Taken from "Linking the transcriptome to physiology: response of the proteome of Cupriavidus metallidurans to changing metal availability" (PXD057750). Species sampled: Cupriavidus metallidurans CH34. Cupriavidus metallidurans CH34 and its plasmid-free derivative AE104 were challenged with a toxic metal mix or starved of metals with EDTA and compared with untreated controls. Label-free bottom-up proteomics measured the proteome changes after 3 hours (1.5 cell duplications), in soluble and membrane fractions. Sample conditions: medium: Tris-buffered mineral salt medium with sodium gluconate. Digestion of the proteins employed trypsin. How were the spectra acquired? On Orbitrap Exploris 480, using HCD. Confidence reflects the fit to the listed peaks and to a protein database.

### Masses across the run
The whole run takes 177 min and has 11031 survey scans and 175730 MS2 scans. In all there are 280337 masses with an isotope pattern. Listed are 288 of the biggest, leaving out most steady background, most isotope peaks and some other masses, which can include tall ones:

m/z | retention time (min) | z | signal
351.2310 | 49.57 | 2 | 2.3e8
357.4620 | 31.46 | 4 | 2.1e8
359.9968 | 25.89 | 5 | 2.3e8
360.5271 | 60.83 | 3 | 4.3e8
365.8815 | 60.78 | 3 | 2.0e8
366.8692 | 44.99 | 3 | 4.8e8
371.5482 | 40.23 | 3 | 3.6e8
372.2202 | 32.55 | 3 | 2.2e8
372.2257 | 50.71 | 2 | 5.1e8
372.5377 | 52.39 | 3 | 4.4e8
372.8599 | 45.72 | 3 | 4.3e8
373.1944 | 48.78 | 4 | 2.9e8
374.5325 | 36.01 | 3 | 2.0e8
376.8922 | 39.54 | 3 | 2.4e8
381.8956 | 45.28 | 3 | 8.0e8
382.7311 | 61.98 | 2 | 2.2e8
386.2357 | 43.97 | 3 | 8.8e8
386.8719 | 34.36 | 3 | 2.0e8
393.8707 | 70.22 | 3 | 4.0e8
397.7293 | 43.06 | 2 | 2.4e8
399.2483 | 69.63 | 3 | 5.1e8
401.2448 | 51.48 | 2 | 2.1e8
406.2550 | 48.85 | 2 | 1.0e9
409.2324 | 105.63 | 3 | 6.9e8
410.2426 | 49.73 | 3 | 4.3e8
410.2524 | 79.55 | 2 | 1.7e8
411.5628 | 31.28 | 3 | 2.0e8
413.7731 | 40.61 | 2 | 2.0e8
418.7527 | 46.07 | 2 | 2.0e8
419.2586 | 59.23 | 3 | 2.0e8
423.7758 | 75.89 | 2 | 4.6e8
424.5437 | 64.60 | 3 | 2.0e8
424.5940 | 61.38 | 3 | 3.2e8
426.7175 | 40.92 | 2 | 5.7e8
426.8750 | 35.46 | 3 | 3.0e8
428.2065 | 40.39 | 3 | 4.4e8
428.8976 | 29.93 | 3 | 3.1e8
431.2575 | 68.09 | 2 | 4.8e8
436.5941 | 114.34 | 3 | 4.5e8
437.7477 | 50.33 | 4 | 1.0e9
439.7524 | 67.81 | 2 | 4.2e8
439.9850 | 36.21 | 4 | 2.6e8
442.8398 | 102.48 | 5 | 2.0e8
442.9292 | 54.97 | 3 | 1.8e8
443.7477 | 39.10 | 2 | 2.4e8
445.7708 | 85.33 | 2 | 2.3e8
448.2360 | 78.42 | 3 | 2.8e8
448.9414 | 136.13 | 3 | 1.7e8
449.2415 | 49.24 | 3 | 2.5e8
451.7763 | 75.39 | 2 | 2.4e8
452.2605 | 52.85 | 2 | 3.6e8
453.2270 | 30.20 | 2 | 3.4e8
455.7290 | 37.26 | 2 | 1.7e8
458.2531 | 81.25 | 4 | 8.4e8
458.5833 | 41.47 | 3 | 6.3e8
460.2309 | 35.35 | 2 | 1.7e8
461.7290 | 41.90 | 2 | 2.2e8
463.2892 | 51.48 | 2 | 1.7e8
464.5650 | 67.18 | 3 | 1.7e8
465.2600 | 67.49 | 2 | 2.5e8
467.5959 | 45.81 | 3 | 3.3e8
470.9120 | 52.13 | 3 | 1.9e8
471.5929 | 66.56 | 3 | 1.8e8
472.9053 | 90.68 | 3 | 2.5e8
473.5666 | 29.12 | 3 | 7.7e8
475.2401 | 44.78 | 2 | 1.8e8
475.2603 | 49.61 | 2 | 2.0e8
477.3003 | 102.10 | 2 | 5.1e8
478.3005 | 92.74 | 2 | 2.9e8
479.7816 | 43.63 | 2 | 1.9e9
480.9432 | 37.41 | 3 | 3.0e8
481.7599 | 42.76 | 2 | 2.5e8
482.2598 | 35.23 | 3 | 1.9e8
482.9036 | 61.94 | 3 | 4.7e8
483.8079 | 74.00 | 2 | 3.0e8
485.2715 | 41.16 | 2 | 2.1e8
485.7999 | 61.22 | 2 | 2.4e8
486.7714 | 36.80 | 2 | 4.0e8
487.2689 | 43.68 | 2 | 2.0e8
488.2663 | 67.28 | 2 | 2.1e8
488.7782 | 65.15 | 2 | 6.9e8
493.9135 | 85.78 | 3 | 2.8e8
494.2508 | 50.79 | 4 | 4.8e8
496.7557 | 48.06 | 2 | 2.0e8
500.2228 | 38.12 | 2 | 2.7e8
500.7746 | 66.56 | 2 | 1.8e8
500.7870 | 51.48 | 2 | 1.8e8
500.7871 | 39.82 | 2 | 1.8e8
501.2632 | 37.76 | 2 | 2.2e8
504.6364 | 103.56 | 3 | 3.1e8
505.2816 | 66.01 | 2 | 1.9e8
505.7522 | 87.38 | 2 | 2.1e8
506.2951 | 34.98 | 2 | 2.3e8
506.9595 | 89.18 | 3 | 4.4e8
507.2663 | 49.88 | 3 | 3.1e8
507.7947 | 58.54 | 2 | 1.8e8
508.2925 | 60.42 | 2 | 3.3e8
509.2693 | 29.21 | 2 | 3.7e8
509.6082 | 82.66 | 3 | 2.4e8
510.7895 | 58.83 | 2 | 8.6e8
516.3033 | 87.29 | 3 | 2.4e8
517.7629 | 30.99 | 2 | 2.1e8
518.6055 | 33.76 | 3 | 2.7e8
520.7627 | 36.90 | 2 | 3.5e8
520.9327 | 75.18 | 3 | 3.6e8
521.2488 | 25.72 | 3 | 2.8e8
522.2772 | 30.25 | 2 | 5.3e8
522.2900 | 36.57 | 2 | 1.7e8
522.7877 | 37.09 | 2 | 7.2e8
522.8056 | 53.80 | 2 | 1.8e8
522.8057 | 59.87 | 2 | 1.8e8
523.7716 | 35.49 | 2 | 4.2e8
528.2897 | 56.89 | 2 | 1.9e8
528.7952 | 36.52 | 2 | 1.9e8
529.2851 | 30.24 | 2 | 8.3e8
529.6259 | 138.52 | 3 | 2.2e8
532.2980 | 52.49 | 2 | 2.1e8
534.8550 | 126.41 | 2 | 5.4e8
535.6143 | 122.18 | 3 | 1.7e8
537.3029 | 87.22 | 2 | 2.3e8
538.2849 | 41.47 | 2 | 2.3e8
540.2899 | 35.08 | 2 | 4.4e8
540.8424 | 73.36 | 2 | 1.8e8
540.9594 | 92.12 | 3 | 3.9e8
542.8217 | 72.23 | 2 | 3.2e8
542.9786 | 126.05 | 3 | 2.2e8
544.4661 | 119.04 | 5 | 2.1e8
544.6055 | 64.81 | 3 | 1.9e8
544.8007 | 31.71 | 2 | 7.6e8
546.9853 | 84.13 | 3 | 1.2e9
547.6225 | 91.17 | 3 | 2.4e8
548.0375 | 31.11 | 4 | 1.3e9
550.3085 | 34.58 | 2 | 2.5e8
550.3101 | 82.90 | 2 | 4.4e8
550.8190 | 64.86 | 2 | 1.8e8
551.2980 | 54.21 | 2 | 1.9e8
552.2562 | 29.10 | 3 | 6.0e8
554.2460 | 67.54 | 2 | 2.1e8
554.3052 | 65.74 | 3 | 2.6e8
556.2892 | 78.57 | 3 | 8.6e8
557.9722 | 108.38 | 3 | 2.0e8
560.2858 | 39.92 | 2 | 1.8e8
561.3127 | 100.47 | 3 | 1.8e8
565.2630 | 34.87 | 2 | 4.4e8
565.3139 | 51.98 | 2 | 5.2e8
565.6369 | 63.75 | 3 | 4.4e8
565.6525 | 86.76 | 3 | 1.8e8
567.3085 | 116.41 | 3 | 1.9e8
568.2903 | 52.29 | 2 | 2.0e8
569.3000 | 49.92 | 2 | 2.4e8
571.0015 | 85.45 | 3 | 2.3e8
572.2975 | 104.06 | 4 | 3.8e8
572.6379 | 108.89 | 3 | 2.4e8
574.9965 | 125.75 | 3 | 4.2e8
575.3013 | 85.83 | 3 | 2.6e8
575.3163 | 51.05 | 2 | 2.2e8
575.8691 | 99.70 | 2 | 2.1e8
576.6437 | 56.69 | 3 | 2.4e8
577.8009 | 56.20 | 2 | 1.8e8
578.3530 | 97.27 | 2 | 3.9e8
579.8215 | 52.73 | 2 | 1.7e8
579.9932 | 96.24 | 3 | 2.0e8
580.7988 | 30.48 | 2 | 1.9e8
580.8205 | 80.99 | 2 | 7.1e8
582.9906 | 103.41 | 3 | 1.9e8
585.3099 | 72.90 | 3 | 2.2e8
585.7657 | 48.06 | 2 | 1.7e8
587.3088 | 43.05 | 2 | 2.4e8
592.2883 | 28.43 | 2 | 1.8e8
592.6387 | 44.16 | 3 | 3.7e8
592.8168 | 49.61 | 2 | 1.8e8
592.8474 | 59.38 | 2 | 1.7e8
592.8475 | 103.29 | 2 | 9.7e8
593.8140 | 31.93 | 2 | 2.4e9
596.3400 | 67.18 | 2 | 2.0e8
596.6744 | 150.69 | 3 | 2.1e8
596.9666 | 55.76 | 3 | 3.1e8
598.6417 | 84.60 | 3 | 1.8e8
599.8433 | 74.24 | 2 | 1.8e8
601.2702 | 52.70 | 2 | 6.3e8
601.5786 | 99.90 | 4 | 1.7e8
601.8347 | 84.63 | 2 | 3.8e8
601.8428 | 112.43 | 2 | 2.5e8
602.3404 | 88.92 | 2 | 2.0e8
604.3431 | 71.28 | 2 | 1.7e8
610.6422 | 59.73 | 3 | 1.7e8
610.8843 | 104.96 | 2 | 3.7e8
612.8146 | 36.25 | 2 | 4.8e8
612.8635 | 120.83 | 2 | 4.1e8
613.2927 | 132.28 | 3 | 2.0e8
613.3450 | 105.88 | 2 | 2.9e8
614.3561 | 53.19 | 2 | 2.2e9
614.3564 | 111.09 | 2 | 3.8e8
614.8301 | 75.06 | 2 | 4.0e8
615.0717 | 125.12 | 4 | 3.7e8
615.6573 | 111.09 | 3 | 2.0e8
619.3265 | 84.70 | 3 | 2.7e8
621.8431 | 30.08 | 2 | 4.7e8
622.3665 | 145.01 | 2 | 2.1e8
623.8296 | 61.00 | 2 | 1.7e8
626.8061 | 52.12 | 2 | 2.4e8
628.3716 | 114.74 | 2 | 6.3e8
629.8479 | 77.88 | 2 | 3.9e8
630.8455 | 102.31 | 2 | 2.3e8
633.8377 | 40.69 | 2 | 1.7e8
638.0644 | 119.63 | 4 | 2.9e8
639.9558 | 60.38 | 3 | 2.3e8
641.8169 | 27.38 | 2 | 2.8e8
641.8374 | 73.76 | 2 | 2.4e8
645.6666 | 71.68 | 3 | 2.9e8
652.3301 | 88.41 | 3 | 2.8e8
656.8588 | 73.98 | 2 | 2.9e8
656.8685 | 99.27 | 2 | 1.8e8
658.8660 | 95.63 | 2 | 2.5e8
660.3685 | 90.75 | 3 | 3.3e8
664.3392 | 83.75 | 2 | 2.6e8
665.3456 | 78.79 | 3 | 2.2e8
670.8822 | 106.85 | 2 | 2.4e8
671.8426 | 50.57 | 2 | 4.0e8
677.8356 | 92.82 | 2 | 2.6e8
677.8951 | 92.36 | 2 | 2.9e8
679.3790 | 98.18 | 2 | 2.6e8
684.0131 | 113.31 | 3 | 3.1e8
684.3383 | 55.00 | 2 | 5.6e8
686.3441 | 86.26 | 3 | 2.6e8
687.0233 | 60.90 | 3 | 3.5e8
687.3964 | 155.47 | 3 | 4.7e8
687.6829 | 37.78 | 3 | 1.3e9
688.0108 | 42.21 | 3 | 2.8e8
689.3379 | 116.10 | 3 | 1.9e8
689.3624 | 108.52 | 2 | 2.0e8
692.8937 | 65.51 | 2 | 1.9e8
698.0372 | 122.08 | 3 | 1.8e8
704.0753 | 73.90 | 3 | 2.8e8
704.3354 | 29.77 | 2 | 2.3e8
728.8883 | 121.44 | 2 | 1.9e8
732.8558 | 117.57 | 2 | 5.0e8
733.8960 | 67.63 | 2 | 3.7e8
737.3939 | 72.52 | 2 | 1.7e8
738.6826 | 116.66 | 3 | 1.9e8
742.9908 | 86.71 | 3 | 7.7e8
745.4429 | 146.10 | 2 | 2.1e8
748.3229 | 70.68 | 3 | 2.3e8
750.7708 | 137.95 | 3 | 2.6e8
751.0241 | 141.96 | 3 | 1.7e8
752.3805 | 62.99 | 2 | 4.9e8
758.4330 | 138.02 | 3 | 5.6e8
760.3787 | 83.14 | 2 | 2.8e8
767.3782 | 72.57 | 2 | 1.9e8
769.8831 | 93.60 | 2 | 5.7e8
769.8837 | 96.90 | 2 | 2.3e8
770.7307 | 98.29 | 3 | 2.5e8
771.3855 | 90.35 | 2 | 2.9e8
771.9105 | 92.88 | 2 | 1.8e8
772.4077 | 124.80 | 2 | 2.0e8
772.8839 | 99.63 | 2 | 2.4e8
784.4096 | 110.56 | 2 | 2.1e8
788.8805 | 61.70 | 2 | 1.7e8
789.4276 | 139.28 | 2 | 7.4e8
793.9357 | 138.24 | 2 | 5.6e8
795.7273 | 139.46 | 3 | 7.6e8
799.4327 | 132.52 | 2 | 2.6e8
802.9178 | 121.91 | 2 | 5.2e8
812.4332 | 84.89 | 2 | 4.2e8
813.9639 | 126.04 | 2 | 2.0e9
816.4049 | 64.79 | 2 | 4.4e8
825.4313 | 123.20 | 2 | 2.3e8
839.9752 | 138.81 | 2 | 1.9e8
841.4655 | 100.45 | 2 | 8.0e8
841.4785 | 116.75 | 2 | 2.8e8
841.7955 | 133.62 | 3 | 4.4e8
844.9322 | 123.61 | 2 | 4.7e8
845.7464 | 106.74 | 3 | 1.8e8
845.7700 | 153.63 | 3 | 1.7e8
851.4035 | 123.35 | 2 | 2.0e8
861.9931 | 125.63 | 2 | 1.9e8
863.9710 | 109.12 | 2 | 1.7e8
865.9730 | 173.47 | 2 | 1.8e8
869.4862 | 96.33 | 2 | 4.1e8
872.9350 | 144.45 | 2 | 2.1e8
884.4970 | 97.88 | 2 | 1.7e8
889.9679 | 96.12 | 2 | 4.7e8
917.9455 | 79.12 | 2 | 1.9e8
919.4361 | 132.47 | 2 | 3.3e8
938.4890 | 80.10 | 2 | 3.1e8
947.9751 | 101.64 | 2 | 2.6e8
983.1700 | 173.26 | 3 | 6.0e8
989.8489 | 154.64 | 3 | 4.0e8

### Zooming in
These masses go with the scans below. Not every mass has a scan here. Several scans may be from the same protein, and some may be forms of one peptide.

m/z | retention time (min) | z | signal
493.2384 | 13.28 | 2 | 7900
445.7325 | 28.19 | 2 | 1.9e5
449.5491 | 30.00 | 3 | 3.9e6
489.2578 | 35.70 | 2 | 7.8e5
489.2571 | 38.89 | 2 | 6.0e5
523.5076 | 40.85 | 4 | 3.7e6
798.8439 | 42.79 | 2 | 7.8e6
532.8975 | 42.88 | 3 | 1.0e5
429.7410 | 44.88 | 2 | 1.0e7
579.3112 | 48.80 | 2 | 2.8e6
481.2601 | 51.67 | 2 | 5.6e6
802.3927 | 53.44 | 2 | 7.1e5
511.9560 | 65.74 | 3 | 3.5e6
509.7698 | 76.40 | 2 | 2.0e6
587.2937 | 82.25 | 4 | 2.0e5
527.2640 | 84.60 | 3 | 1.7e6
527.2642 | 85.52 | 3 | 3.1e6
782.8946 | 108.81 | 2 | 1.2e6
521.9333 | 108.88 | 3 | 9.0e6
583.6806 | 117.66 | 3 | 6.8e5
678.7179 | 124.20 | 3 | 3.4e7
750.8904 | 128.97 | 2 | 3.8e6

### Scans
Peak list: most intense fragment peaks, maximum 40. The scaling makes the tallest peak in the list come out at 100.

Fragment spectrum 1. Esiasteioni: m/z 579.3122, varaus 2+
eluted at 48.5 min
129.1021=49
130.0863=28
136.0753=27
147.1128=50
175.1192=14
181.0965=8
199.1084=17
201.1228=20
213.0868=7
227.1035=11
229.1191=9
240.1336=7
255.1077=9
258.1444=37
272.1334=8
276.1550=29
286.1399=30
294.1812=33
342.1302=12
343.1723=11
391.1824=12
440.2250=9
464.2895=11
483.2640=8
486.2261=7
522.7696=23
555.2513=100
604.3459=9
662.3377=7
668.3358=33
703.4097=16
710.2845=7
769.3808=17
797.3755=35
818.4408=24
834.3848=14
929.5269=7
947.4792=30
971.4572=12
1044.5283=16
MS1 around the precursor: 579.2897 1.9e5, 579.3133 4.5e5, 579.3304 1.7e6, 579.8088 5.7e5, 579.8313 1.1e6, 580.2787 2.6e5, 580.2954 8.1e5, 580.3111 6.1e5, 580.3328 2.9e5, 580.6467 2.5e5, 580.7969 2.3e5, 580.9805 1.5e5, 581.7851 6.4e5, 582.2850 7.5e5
Fragment matches: 175.12 y1 | 604.35 y5 | 703.41 y6 | 818.44 y7 | 947.48 y8 | 1044.53 y9 | 522.77 y9^2 | 769.38 b7
Best match: IPEDVQSITR (0.99)
Source protein: ABC transporter (Rmet_3890, Q1LGG8)
Probable co-eluting peptide: DRAPDLEVDGEM[+15.9949]HGDSALDEK/4 at m/z 579.51, with 147.11 y1 | 272.13 b2 | 276.16 y2 | 343.17 b3 | 391.18 y3 | 440.23 b4 | 555.25 b5 | 662.34 y6 | 668.34 b6 | 797.38 b7 | 834.38 y8

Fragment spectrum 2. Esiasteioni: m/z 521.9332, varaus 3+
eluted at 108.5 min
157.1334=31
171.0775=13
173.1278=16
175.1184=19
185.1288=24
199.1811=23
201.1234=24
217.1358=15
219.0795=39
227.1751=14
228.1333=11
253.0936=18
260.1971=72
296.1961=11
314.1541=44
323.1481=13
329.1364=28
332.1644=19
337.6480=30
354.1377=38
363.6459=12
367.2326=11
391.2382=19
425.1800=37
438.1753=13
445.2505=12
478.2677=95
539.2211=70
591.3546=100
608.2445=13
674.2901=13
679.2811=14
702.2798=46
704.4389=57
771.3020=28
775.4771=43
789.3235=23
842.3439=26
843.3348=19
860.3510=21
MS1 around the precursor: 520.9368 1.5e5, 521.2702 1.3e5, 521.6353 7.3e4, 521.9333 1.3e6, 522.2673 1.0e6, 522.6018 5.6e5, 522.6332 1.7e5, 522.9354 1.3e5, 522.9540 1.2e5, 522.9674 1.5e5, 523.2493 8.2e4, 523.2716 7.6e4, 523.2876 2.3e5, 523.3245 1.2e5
Fragment matches: 260.20 y2 | 391.24 y3 | 478.27 y4 | 591.35 y5 | 704.44 y6 | 775.48 y7 | 354.14 b3 | 425.18 b4 | 539.22 b5 | 702.28 b6 | 789.32 b7 | 860.35 b8 | 771.30 b7-18 | 842.34 b8-18 | 843.33 b8-17 | 674.29 a6 | 157.13 int AL-28 | 173.13 int LS-28 | 185.13 int AL | 199.18 int LL-28 | 201.12 int LS | 219.08 int SM | 227.18 int LL | 253.09 int DH | 314.15 int LSM-18 | 323.15 int HAN | 332.16 int LSM | 438.18 int DHAN | 445.25 int LLSM
Best match: TDHANYSALLSMLK (0.99)
Source protein: Uncharacterized protein (Rmet_2016, Q1LLT1)

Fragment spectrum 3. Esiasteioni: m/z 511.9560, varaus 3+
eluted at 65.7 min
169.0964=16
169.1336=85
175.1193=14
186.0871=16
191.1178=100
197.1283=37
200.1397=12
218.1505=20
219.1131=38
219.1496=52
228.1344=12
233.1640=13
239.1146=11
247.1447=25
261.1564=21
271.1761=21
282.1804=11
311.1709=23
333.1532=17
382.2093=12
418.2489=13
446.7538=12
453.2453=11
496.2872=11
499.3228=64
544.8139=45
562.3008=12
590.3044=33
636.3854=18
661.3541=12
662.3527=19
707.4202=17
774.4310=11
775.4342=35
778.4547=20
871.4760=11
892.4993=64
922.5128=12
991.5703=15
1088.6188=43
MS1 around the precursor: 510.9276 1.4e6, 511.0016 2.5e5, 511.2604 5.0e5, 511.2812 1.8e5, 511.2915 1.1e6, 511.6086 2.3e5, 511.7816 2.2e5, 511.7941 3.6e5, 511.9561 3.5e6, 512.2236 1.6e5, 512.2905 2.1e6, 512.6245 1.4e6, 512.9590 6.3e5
Fragment matches: 218.15 y2 | 499.32 y5 | 636.39 y6 | 707.42 y7 | 778.45 y8 | 892.50 y9 | 446.75 y9^2 | 991.57 y10 | 496.29 y10^2 | 1088.62 y11 | 544.81 y11^2 | 219.11 b2 | 333.15 b4 | 200.14 y2-18 | 191.12 a2 | 169.10 int PA | 169.13 int PV-28 | 186.09 int NA | 197.13 int PV | 228.13 int GGI | 282.18 int PAL | 311.17 int PVN | 382.21 int PVNA | 453.25 int PVNAA | 590.30 int PVNAAH
Best match: FAGGIPVNAAHPALAK (0.99)
Source protein: ABC transporter (Rmet_3890, Q1LGG8)

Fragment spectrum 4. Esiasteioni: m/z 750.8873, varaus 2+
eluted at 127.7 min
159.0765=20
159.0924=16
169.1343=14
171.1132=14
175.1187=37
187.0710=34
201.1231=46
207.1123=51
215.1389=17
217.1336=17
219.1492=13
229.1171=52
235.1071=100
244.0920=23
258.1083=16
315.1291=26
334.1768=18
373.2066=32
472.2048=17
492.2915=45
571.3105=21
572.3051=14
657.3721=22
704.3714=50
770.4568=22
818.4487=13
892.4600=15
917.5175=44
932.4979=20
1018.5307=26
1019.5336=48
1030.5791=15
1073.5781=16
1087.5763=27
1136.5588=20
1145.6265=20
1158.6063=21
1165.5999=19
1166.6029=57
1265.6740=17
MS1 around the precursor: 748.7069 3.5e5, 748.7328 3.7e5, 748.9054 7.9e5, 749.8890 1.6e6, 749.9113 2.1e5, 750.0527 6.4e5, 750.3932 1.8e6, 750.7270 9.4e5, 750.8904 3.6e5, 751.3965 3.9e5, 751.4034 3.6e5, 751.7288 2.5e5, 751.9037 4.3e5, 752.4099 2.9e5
Fragment matches: 175.12 y1 | 492.29 y4 | 704.37 y6 | 1018.53 y9 | 1165.60 y10 | 235.11 b2 | 334.18 b3 | 892.46 b8 | 207.11 a2 | 1019.53 y9+i | 1166.60 y10+i
Best match: YAVFSNLPDLGFR via the M+2 peak (0.90)
Source protein: Uncharacterized protein (Rmet_2016, Q1LLT1)

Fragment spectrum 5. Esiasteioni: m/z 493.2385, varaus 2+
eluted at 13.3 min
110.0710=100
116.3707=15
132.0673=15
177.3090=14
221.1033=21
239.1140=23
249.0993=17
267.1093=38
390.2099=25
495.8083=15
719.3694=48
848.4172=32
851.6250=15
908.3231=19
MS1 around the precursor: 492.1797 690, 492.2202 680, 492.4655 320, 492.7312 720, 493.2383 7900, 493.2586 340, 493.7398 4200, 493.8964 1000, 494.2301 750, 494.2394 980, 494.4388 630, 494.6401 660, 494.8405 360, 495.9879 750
Fragment matches: 390.21 y3 | 719.37 y6 | 848.42 y7 | 267.11 b2 | 249.10 b2-18 | 239.11 a2 | 110.07 immonium H
Best match: HETIDNTR (0.90)
Source protein: Uncharacterized protein (Rmet_2016, Q1LLT1)

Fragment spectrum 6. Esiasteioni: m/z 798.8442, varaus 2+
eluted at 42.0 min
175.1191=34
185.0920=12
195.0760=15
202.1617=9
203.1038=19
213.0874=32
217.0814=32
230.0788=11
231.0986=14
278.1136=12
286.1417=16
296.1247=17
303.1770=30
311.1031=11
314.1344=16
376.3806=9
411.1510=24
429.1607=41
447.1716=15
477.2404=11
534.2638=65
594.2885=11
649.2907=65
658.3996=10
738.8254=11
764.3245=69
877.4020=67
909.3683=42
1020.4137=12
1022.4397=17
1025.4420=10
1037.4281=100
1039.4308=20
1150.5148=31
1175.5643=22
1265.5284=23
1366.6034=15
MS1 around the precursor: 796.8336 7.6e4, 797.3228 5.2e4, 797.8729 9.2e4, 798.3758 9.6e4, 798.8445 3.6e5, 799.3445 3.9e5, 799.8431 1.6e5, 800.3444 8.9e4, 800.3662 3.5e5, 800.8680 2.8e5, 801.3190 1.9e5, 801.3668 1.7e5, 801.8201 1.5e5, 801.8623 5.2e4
Fragment matches: 175.12 y1 | 477.24 y4 | 534.26 y5 | 649.29 y6 | 764.32 y7 | 877.40 y8 | 1037.43 y9 | 1150.51 y10 | 1265.53 y11 | 1366.60 y12 | 231.10 b2 | 447.17 b4 | 1020.41 y9-17 | 213.09 b2-18 | 314.13 b3-18 | 429.16 b4-18 | 203.10 a2 | 217.08 int TD
Best match: ETTDLC[+57.0215]LDDGSTNR (0.99)
Source protein: Uncharacterized protein (Rmet_2016, Q1LLT1)

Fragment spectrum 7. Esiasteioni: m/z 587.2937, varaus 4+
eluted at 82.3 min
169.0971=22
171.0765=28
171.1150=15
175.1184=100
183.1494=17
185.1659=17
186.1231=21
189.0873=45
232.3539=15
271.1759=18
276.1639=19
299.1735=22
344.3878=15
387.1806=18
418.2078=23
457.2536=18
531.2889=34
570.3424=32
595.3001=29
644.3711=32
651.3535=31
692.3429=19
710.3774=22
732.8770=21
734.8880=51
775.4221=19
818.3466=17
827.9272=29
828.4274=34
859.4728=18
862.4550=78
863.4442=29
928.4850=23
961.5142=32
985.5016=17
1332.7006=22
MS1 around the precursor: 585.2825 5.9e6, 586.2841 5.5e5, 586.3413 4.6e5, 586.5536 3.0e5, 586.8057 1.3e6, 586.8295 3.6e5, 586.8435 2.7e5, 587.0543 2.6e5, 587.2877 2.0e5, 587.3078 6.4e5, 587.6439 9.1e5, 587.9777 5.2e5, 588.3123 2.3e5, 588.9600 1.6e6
Fragment matches: 175.12 y1 | 418.21 y3 | 531.29 y4 | 644.37 y5 | 775.42 y6 | 862.46 y7 | 961.51 y8 | 734.89 y12^2 | 827.93 y13^2 | 985.50 y16^2 | 189.09 b2 | 171.08 b2-18 | 828.43 y13^2+i
Best match: TSSTDSIWHGQK[+57.0215]VSMLLNER (0.55); alternatively TSSTDSIWH[+57.0215]GQKVSMLLNER (0.20)
Source protein: Uncharacterized protein (Rmet_2016, Q1LLT1), if the peptide is right

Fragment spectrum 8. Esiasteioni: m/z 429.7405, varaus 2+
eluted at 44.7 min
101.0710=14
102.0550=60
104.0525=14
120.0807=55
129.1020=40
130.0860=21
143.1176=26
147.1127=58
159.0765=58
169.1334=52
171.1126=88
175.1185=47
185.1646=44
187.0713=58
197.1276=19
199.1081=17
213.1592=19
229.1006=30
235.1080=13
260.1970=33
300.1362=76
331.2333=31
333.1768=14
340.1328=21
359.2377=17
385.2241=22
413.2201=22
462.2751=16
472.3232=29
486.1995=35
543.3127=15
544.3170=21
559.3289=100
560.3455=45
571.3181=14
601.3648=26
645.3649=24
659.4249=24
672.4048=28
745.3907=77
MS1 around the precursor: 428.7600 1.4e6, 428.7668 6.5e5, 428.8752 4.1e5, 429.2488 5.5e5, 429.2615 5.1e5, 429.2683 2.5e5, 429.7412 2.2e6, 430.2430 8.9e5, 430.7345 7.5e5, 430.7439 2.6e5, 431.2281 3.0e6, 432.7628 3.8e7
Fragment matches: 147.11 y1 | 260.20 y2 | 331.23 y3 | 462.28 y4 | 559.33 y5 | 745.39 y7 | 171.11 b2 | 129.10 y1-18 | 130.09 y1-17 | 143.12 a2 | 300.14 int PMA | 413.22 int PMAI | 102.06 immonium E | 104.05 immonium M
Best match: LGEPMAIK (0.99)
Source protein: Uncharacterized protein (Rmet_2016, Q1LLT1)

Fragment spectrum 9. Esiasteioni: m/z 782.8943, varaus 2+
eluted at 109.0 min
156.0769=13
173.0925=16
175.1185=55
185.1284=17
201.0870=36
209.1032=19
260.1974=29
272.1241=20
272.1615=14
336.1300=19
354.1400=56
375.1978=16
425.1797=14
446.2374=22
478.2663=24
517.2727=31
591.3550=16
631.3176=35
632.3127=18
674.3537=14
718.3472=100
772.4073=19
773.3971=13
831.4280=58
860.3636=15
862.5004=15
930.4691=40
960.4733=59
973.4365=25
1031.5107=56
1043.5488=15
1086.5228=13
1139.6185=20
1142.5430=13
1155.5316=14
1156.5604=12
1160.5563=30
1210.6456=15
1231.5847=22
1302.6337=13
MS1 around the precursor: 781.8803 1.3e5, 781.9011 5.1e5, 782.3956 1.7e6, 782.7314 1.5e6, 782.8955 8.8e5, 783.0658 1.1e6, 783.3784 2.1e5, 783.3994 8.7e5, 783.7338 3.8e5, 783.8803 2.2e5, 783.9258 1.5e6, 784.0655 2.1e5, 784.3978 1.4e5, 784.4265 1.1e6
Fragment matches: 260.20 y2 | 478.27 y4 | 591.36 y5 | 862.50 y8 | 1139.62 y10 | 1210.65 y11 | 674.35 y12^2 | 354.14 b3 | 425.18 b4 | 860.36 b8 | 973.44 b9 | 1086.52 b10 | 336.13 b3-18 | 1155.53 b11-18 | 773.40 precursor-18^2 | 272.16 int SAL
Best match: TDHANYSALLSMLK via the M+1 peak (0.99)
Source protein: Uncharacterized protein (Rmet_2016, Q1LLT1)

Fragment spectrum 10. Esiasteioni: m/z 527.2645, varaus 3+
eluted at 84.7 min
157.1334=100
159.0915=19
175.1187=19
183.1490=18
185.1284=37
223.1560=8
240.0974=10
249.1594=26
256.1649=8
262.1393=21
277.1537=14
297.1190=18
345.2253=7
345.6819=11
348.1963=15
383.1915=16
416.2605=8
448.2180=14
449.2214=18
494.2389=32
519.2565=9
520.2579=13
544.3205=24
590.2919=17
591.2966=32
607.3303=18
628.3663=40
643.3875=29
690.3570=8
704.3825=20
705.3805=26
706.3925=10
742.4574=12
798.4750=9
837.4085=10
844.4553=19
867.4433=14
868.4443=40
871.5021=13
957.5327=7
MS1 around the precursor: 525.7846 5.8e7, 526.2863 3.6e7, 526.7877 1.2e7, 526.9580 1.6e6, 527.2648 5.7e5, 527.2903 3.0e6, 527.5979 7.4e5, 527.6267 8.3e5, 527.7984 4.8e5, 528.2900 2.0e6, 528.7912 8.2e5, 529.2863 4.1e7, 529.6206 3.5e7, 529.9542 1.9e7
Fragment matches: -
Best match: TDHANYSALLSM[+15.9949]LK (0.60)
Source protein: Uncharacterized protein (Rmet_2016, Q1LLT1), if the peptide is right
Probable co-eluting peptide: HIDQITEVVQQIR/3 at m/z 526.96, with 175.12 y1 | 416.26 y3 | 494.24 b4 | 544.32 y4 | 643.39 y5 | 742.46 y6 | 837.41 b7 | 871.50 y7

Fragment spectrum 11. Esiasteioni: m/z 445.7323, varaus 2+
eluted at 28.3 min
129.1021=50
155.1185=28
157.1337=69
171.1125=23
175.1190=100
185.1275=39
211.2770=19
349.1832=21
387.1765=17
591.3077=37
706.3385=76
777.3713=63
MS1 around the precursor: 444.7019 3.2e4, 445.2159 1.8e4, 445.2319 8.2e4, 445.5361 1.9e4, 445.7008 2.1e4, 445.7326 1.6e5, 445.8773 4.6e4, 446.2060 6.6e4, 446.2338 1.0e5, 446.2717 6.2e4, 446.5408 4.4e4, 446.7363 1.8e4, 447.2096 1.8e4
Fragment matches: 175.12 y1 | 349.18 y3 | 591.31 y5 | 706.34 y6 | 777.37 y7 | 185.13 b2 | 157.13 a2
Best match: LADELSSR (0.99)
Source protein: Uncharacterized protein (Rmet_2016, Q1LLT1)

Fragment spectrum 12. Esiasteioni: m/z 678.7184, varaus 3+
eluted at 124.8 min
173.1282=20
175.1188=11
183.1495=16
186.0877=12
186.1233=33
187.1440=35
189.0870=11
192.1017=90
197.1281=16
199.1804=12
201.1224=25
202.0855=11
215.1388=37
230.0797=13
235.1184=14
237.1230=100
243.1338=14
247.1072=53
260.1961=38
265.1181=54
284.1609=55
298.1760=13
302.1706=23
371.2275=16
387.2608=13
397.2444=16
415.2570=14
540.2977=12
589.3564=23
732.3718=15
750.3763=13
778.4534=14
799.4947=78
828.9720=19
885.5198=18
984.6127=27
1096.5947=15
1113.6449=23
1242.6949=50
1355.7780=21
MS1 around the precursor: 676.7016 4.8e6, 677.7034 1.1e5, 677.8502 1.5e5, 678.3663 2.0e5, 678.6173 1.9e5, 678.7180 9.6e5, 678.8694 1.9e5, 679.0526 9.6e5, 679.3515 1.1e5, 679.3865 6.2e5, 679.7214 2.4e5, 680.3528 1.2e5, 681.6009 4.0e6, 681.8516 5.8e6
Fragment matches: 260.20 y2 | 589.36 y5 | 799.49 y7 | 984.61 y9 | 1113.64 y10 | 1242.69 y11 | 1355.78 y12 | 778.45 y14^2 | 828.97 y15^2 | 885.52 y16^2 | 265.12 b2 | 371.23 y3-18 | 247.11 b2-18 | 237.12 a2 | 173.13 int SL-28 | 186.12 int GK | 187.14 int TL-28 | 189.09 int TS | 197.13 int TL-18 | 201.12 int SL | 215.14 int TL | 243.13 int IE | 284.16 int LTS-18 | 298.18 int PIS | 302.17 int LTS | 415.26 int LTSL
Best match: YTLTSLIEEGKPISIELK (0.99)
Source protein: Uncharacterized protein (Rmet_2016, Q1LLT1)

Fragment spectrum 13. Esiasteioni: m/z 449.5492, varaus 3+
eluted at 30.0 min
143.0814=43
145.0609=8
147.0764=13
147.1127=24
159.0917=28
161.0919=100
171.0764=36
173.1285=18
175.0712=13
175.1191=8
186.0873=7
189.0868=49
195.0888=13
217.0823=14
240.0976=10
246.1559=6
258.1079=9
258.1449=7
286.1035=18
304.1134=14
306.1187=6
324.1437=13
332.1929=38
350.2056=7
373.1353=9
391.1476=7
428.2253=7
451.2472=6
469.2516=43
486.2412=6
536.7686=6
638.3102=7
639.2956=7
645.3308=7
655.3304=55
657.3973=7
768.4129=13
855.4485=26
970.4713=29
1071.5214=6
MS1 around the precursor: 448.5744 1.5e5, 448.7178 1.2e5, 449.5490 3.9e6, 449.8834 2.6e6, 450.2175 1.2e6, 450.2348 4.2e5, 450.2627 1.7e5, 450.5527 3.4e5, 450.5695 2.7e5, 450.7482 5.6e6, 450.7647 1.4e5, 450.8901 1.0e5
Fragment matches: 147.11 y1 | 332.19 y3 | 469.25 y4 | 655.33 y5 | 768.41 y6 | 855.45 y7 | 428.23 y7^2 | 970.47 y8 | 1071.52 y9 | 189.09 b2 | 258.14 y2-17 | 638.31 y5-17 | 171.08 b2-18 | 258.11 b3-18 | 161.09 a2 | 147.08 int SS-28 | 175.07 int SS | 186.09 int GQ | 195.09 int HG | 217.08 int TD | 286.10 int STD-18 | 304.11 int STD | 324.14 int WH | 391.15 int SSTD | 159.09 immonium W
Best match: TSSTDSIWHGQK (0.99)
Source protein: Uncharacterized protein (Rmet_2016, Q1LLT1)

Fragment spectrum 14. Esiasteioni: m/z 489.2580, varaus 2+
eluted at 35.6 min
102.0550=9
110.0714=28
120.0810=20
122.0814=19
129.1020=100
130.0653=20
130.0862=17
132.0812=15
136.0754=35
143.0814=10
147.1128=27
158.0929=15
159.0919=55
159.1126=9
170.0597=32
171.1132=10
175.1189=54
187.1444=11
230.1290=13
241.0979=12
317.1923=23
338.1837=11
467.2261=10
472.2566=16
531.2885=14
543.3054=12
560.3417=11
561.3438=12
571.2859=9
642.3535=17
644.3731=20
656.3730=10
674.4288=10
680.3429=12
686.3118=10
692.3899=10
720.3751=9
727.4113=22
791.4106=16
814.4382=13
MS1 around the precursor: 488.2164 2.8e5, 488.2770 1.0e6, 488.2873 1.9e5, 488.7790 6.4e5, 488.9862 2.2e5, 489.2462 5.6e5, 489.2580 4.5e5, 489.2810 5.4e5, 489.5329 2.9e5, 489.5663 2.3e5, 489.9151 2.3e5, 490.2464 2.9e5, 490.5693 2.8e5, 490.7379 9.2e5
Fragment matches: 175.12 y1 | 531.29 y4 | 644.37 y5 | 791.41 y6 | 158.09 y1-17 | 727.41 y6-64 | 814.44 y7-64 | 159.11 a2 | 102.06 immonium E
Best match: VSM[+15.9949]LLNER (0.99)
Source protein: Uncharacterized protein (Rmet_2016, Q1LLT1)

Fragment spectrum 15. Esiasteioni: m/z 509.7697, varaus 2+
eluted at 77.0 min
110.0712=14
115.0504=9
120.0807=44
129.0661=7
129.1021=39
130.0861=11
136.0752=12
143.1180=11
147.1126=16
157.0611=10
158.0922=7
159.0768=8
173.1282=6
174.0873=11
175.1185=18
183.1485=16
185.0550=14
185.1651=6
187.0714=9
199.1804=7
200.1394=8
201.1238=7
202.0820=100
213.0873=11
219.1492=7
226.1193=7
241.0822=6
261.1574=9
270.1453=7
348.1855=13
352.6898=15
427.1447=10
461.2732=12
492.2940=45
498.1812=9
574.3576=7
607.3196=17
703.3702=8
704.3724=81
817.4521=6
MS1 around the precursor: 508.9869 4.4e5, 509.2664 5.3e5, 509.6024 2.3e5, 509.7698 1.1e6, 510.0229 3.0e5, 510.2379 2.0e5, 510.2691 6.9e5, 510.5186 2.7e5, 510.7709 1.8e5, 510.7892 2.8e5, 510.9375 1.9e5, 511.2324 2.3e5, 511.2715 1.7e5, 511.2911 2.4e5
Fragment matches: 175.12 y1 | 492.29 y4 | 607.32 y5 | 704.37 y6 | 352.69 y6^2 | 817.45 y7 | 202.08 b2 | 158.09 y1-17 | 185.06 b2-17 | 174.09 a2 | 213.09 int PD | 120.08 immonium F
Best match: SNLPDLGFR (0.99)
Source protein: Uncharacterized protein (Rmet_2016, Q1LLT1)

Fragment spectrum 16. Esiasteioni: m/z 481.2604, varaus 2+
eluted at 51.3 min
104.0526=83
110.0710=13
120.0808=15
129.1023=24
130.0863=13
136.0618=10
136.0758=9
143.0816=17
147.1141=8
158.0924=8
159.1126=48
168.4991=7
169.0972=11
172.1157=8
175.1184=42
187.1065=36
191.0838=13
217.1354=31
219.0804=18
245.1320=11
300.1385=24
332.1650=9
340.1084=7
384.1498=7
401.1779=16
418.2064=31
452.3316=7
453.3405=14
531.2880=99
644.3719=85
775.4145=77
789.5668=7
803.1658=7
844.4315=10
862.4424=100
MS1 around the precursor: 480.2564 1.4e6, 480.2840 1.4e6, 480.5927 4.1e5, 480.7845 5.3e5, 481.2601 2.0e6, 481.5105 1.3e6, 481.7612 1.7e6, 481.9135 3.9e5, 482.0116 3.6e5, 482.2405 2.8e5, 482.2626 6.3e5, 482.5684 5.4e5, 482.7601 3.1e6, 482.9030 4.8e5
Compared with scan 14, the neutral mass is about 16.00 Da lighter. Shared peaks include scan 14's y1, y4 and y5. Shifted by that mass: that scan's y6 to 775.41.
Fragment matches: 175.12 y1 | 418.21 y3 | 531.29 y4 | 644.37 y5 | 775.41 y6 | 862.44 y7 | 187.11 b2 | 158.09 y1-17 | 401.18 y3-17 | 844.43 y7-18 | 169.10 b2-18 | 300.14 b3-18 | 159.11 a2 | 191.08 int SM-28 | 217.14 int ML-28 | 219.08 int SM | 245.13 int ML | 332.17 int SML | 104.05 immonium M
Best match: VSMLLNER (0.99)
Source protein: Uncharacterized protein (Rmet_2016, Q1LLT1)

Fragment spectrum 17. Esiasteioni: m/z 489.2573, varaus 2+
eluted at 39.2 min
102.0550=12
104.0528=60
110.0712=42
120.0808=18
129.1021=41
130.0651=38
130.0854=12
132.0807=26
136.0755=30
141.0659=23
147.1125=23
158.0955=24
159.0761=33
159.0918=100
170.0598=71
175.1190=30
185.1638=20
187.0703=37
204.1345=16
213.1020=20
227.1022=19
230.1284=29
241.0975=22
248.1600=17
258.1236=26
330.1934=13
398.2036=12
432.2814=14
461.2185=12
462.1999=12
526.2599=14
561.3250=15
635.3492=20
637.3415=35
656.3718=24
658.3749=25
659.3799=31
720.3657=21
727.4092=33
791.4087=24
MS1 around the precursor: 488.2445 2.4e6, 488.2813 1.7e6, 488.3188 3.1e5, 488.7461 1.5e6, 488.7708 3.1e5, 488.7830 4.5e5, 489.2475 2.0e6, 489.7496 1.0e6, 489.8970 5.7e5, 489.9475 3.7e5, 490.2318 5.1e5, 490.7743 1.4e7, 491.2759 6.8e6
Fragment matches: 175.12 y1 | 791.41 y6 | 158.10 y1-17 | 727.41 y6-64 | 102.06 immonium E | 104.05 immonium M
Best match: VSM[+15.9949]LLNER (0.60)
Source protein: Uncharacterized protein (Rmet_2016, Q1LLT1), if the peptide is right

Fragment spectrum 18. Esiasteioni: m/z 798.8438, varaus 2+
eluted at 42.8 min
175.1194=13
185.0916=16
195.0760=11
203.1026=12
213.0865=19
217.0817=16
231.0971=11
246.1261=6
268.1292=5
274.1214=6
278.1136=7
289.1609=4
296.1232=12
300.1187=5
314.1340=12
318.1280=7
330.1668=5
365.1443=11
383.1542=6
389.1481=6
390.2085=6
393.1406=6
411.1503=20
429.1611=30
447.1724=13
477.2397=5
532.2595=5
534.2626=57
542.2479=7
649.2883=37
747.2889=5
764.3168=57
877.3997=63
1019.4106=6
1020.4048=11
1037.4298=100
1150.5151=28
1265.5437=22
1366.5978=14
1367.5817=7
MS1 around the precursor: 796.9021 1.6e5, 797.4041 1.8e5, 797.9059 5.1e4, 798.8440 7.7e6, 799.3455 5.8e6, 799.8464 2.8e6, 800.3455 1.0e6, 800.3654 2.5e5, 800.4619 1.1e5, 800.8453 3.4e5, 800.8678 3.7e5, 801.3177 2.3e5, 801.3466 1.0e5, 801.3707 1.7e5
The same precursor as scan 6. The peaks in common include that scan's y5, y6, y7, y8, y9, y10, y11 and y12.
Fragment matches: 175.12 y1 | 289.16 y2 | 390.21 y3 | 477.24 y4 | 534.26 y5 | 649.29 y6 | 764.32 y7 | 877.40 y8 | 1037.43 y9 | 1150.52 y10 | 1265.54 y11 | 1366.60 y12 | 231.10 b2 | 447.17 b4 | 747.29 y7-17 | 1019.41 y9-18 | 1020.40 y9-17 | 213.09 b2-18 | 314.13 b3-18 | 429.16 b4-18 | 542.25 b5-18 | 203.10 a2 | 217.08 int TD | 246.13 int LC[+57.0215]-28 | 274.12 int LC[+57.0215] | 300.12 int TTD-18 | 318.13 int TTD | 330.17 int TDL | 389.15 int DLC[+57.0215]
Best match: ETTDLC[+57.0215]LDDGSTNR (0.99)
Source protein: Uncharacterized protein (Rmet_2016, Q1LLT1)

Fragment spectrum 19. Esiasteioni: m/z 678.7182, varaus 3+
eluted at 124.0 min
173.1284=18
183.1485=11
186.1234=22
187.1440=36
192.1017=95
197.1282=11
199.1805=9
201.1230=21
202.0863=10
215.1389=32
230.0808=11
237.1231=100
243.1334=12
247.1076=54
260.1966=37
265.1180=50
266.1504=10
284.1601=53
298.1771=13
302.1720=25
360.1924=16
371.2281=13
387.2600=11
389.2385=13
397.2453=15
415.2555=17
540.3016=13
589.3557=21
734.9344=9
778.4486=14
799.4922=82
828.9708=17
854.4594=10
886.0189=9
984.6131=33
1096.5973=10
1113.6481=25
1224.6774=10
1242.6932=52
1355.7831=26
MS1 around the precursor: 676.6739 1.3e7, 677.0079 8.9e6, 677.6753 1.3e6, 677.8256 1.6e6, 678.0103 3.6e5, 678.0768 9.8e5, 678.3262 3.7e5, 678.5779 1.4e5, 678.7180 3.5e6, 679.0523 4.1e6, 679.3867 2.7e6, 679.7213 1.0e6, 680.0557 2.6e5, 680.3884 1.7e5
Same precursor as scan 12. Recurring here: that scan's y5, y7, y9, y10, y11, y12, y14^2 and y15^2.
Fragment matches: 260.20 y2 | 389.24 y3 | 589.36 y5 | 799.49 y7 | 984.61 y9 | 1113.65 y10 | 1242.69 y11 | 1355.78 y12 | 734.93 y13^2 | 778.45 y14^2 | 828.97 y15^2 | 265.12 b2 | 371.23 y3-18 | 1224.68 y11-18 | 247.11 b2-18 | 360.19 b3-18 | 237.12 a2 | 173.13 int SL-28 | 186.12 int GK | 187.14 int TL-28 | 197.13 int TL-18 | 201.12 int SL | 215.14 int TL | 243.13 int IE | 284.16 int LTS-18 | 298.18 int PIS | 302.17 int LTS | 415.26 int LTSL | 540.30 int PISIE
Best match: YTLTSLIEEGKPISIELK (0.99)
Source protein: Uncharacterized protein (Rmet_2016, Q1LLT1)

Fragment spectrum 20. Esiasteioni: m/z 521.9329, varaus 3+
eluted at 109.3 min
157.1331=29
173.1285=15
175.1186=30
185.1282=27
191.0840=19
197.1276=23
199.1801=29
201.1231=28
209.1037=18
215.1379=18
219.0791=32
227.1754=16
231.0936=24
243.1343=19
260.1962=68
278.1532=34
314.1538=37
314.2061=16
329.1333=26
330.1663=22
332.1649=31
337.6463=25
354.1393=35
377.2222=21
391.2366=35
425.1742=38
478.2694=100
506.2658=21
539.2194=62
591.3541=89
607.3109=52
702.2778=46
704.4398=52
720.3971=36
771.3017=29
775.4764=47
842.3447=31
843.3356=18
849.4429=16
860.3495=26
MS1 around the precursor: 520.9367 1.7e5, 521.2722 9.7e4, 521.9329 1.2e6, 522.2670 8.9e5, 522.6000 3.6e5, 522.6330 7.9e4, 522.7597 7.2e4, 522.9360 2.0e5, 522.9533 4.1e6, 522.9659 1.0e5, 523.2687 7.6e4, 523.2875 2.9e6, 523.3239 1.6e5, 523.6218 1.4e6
Same precursor as scan 2. Recurring here: scan 2's b6, b8, y2, y3, y4, y5, y6 and y7.
Fragment matches: 260.20 y2 | 391.24 y3 | 478.27 y4 | 591.35 y5 | 704.44 y6 | 775.48 y7 | 354.14 b3 | 425.17 b4 | 539.22 b5 | 702.28 b6 | 860.35 b8 | 771.30 b7-18 | 842.34 b8-18 | 843.34 b8-17 | 157.13 int AL-28 | 173.13 int LS-28 | 185.13 int AL | 191.08 int SM-28 | 199.18 int LL-28 | 201.12 int LS | 209.10 int HA | 219.08 int SM | 227.18 int LL | 314.15 int LSM-18 | 314.21 int LLS | 332.16 int LSM
Best match: TDHANYSALLSMLK (0.99)
Source protein: Uncharacterized protein (Rmet_2016, Q1LLT1)

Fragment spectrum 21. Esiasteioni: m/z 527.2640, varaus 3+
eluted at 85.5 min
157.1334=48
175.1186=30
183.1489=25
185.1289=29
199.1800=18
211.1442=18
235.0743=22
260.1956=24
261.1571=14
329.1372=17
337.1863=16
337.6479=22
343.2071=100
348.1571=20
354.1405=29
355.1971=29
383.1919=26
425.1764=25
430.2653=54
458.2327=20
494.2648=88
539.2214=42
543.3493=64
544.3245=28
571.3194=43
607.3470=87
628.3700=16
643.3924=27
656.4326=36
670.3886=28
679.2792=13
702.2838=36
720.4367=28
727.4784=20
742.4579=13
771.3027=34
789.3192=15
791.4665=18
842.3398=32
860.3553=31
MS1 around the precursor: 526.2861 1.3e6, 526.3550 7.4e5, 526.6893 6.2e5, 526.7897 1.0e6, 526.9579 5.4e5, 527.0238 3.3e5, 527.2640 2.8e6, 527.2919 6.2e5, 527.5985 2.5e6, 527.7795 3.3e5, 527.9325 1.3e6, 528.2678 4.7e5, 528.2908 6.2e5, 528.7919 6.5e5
Compared with scan 2, the neutral mass is about 15.99 Da heavier. Recurring here: scan 2's b3, b4, b5, b6, b7, b8 and y2. Shifted by that mass: scan 2's y4 to 494.26, y5 to 607.35, y6 to 720.44, y7 to 791.47.
Fragment matches: 260.20 y2 | 494.26 y4 | 607.35 y5 | 720.44 y6 | 791.47 y7 | 354.14 b3 | 425.18 b4 | 539.22 b5 | 702.28 b6 | 789.32 b7 | 860.36 b8 | 430.27 y4-64 | 543.35 y5-64 | 656.43 y6-64 | 771.30 b7-18 | 842.34 b8-18 | 348.16 int LSM[+15.9949]
Best match: TDHANYSALLSM[+15.9949]LK (0.99)
Source protein: Uncharacterized protein (Rmet_2016, Q1LLT1)

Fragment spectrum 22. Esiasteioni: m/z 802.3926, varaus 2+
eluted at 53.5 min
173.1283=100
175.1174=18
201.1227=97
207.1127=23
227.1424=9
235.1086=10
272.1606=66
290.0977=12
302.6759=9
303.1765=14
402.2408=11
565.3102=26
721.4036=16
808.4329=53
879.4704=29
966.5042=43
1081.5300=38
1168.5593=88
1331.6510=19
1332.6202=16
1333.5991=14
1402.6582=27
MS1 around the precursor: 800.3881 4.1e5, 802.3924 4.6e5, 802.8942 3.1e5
Fragment matches: 175.12 y1 | 303.18 y2 | 402.24 y3 | 565.31 y4 | 721.40 y6 | 808.43 y7 | 879.47 y8 | 966.50 y9 | 1081.53 y10 | 1168.56 y11 | 1402.66 y13 | 201.12 b2 | 272.16 b3 | 173.13 a2 | 207.11 int AY-28 | 235.11 int AY | 290.10 int SDS
Best match: SIAYSDSASGVYVQR via the M+1 peak (0.99)
Source protein: ABC transporter (Rmet_3890, Q1LGG8)

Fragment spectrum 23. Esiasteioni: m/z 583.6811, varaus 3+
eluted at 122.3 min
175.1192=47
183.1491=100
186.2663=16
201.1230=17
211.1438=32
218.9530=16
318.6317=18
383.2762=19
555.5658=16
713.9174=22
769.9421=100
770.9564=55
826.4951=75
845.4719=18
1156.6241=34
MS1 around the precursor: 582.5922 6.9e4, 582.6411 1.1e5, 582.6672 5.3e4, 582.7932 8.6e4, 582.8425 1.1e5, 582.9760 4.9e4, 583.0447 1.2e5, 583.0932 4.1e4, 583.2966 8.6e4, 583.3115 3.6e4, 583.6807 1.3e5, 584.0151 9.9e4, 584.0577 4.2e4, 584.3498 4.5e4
Fragment matches: -
Best match: no reliable match

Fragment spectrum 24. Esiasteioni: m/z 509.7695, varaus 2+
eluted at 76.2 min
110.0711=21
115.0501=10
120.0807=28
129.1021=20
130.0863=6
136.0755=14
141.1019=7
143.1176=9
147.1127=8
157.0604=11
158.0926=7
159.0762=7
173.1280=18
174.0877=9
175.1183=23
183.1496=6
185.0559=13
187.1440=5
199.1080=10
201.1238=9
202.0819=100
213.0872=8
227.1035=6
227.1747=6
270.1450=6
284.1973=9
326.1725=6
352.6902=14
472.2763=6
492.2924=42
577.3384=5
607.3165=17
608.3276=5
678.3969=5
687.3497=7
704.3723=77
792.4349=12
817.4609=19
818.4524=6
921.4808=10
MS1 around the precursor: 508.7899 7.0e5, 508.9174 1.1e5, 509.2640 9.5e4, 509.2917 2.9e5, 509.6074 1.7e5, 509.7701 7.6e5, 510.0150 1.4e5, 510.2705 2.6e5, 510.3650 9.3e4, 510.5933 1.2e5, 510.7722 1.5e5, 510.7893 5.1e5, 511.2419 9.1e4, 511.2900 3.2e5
Same precursor as scan 15. The peaks in common include that scan's b2, y1, y4, y5, y6, y6^2 and y7.
Fragment matches: 175.12 y1 | 492.29 y4 | 607.32 y5 | 704.37 y6 | 352.69 y6^2 | 817.46 y7 | 202.08 b2 | 158.09 y1-17 | 687.35 y6-17 | 185.06 b2-17 | 174.09 a2 | 213.09 int PD | 326.17 int LPD | 120.08 immonium F
Best match: SNLPDLGFR (0.99)
Source protein: Uncharacterized protein (Rmet_2016, Q1LLT1)

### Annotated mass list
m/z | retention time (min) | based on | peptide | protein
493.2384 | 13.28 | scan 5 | HETIDNTR | Uncharacterized protein (Q1LLT1)
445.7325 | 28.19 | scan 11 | LADELSSR | Uncharacterized protein (Q1LLT1)
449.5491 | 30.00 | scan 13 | TSSTDSIWHGQK | Uncharacterized protein (Q1LLT1)
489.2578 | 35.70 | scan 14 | VSM[+15.9949]LLNER | Uncharacterized protein (Q1LLT1)
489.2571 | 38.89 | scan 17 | VSM[+15.9949]LLNER (uncertain) | Uncharacterized protein (Q1LLT1), if the peptide is right
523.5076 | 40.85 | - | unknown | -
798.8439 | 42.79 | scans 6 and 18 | ETTDLC[+57.0215]LDDGSTNR | Uncharacterized protein (Q1LLT1)
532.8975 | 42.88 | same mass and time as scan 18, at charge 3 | ETTDLC[+57.0215]LDDGSTNR | Uncharacterized protein (Q1LLT1)
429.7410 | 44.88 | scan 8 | LGEPMAIK | Uncharacterized protein (Q1LLT1)
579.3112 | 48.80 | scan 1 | IPEDVQSITR | ABC transporter (Q1LGG8)
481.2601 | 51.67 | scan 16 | VSMLLNER | Uncharacterized protein (Q1LLT1)
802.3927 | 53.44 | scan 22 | SIAYSDSASGVYVQR via the M+1 peak | ABC transporter (Q1LGG8)
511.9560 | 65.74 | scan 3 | FAGGIPVNAAHPALAK | ABC transporter (Q1LGG8)
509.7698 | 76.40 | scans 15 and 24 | SNLPDLGFR | Uncharacterized protein (Q1LLT1)
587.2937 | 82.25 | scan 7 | TSSTDSIWHGQK[+57.0215]VSMLLNER (uncertain) | Uncharacterized protein (Q1LLT1), if the peptide is right
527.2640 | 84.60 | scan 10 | TDHANYSALLSM[+15.9949]LK (uncertain) | Uncharacterized protein (Q1LLT1), if the peptide is right
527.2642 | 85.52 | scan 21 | TDHANYSALLSM[+15.9949]LK | Uncharacterized protein (Q1LLT1)
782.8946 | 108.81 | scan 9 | TDHANYSALLSMLK via the M+1 peak | Uncharacterized protein (Q1LLT1)
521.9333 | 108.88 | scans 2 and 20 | TDHANYSALLSMLK | Uncharacterized protein (Q1LLT1)
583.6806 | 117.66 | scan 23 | unknown | -
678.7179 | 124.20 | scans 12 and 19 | YTLTSLIEEGKPISIELK | Uncharacterized protein (Q1LLT1)
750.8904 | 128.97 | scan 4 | YAVFSNLPDLGFR via the M+2 peak | Uncharacterized protein (Q1LLT1)

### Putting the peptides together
- Scans 1, 3 and 22: 3 peptides of ABC transporter (Rmet_3890, Q1LGG8). These scans cover residues 137-151 and 206-231 of its 256 residues.
- Scans 2, 4, 5, 6, 8, 9, 11, 12, 13, 14, 15, 16, 18, 19, 20, 21 and 24: 10 peptides of Uncharacterized protein (Rmet_2016, Q1LLT1). These scans cover residues 80-87, 91-149, 171-198 and 206-213 of its 225 residues. Scans 7, 10 and 17 may belong here too.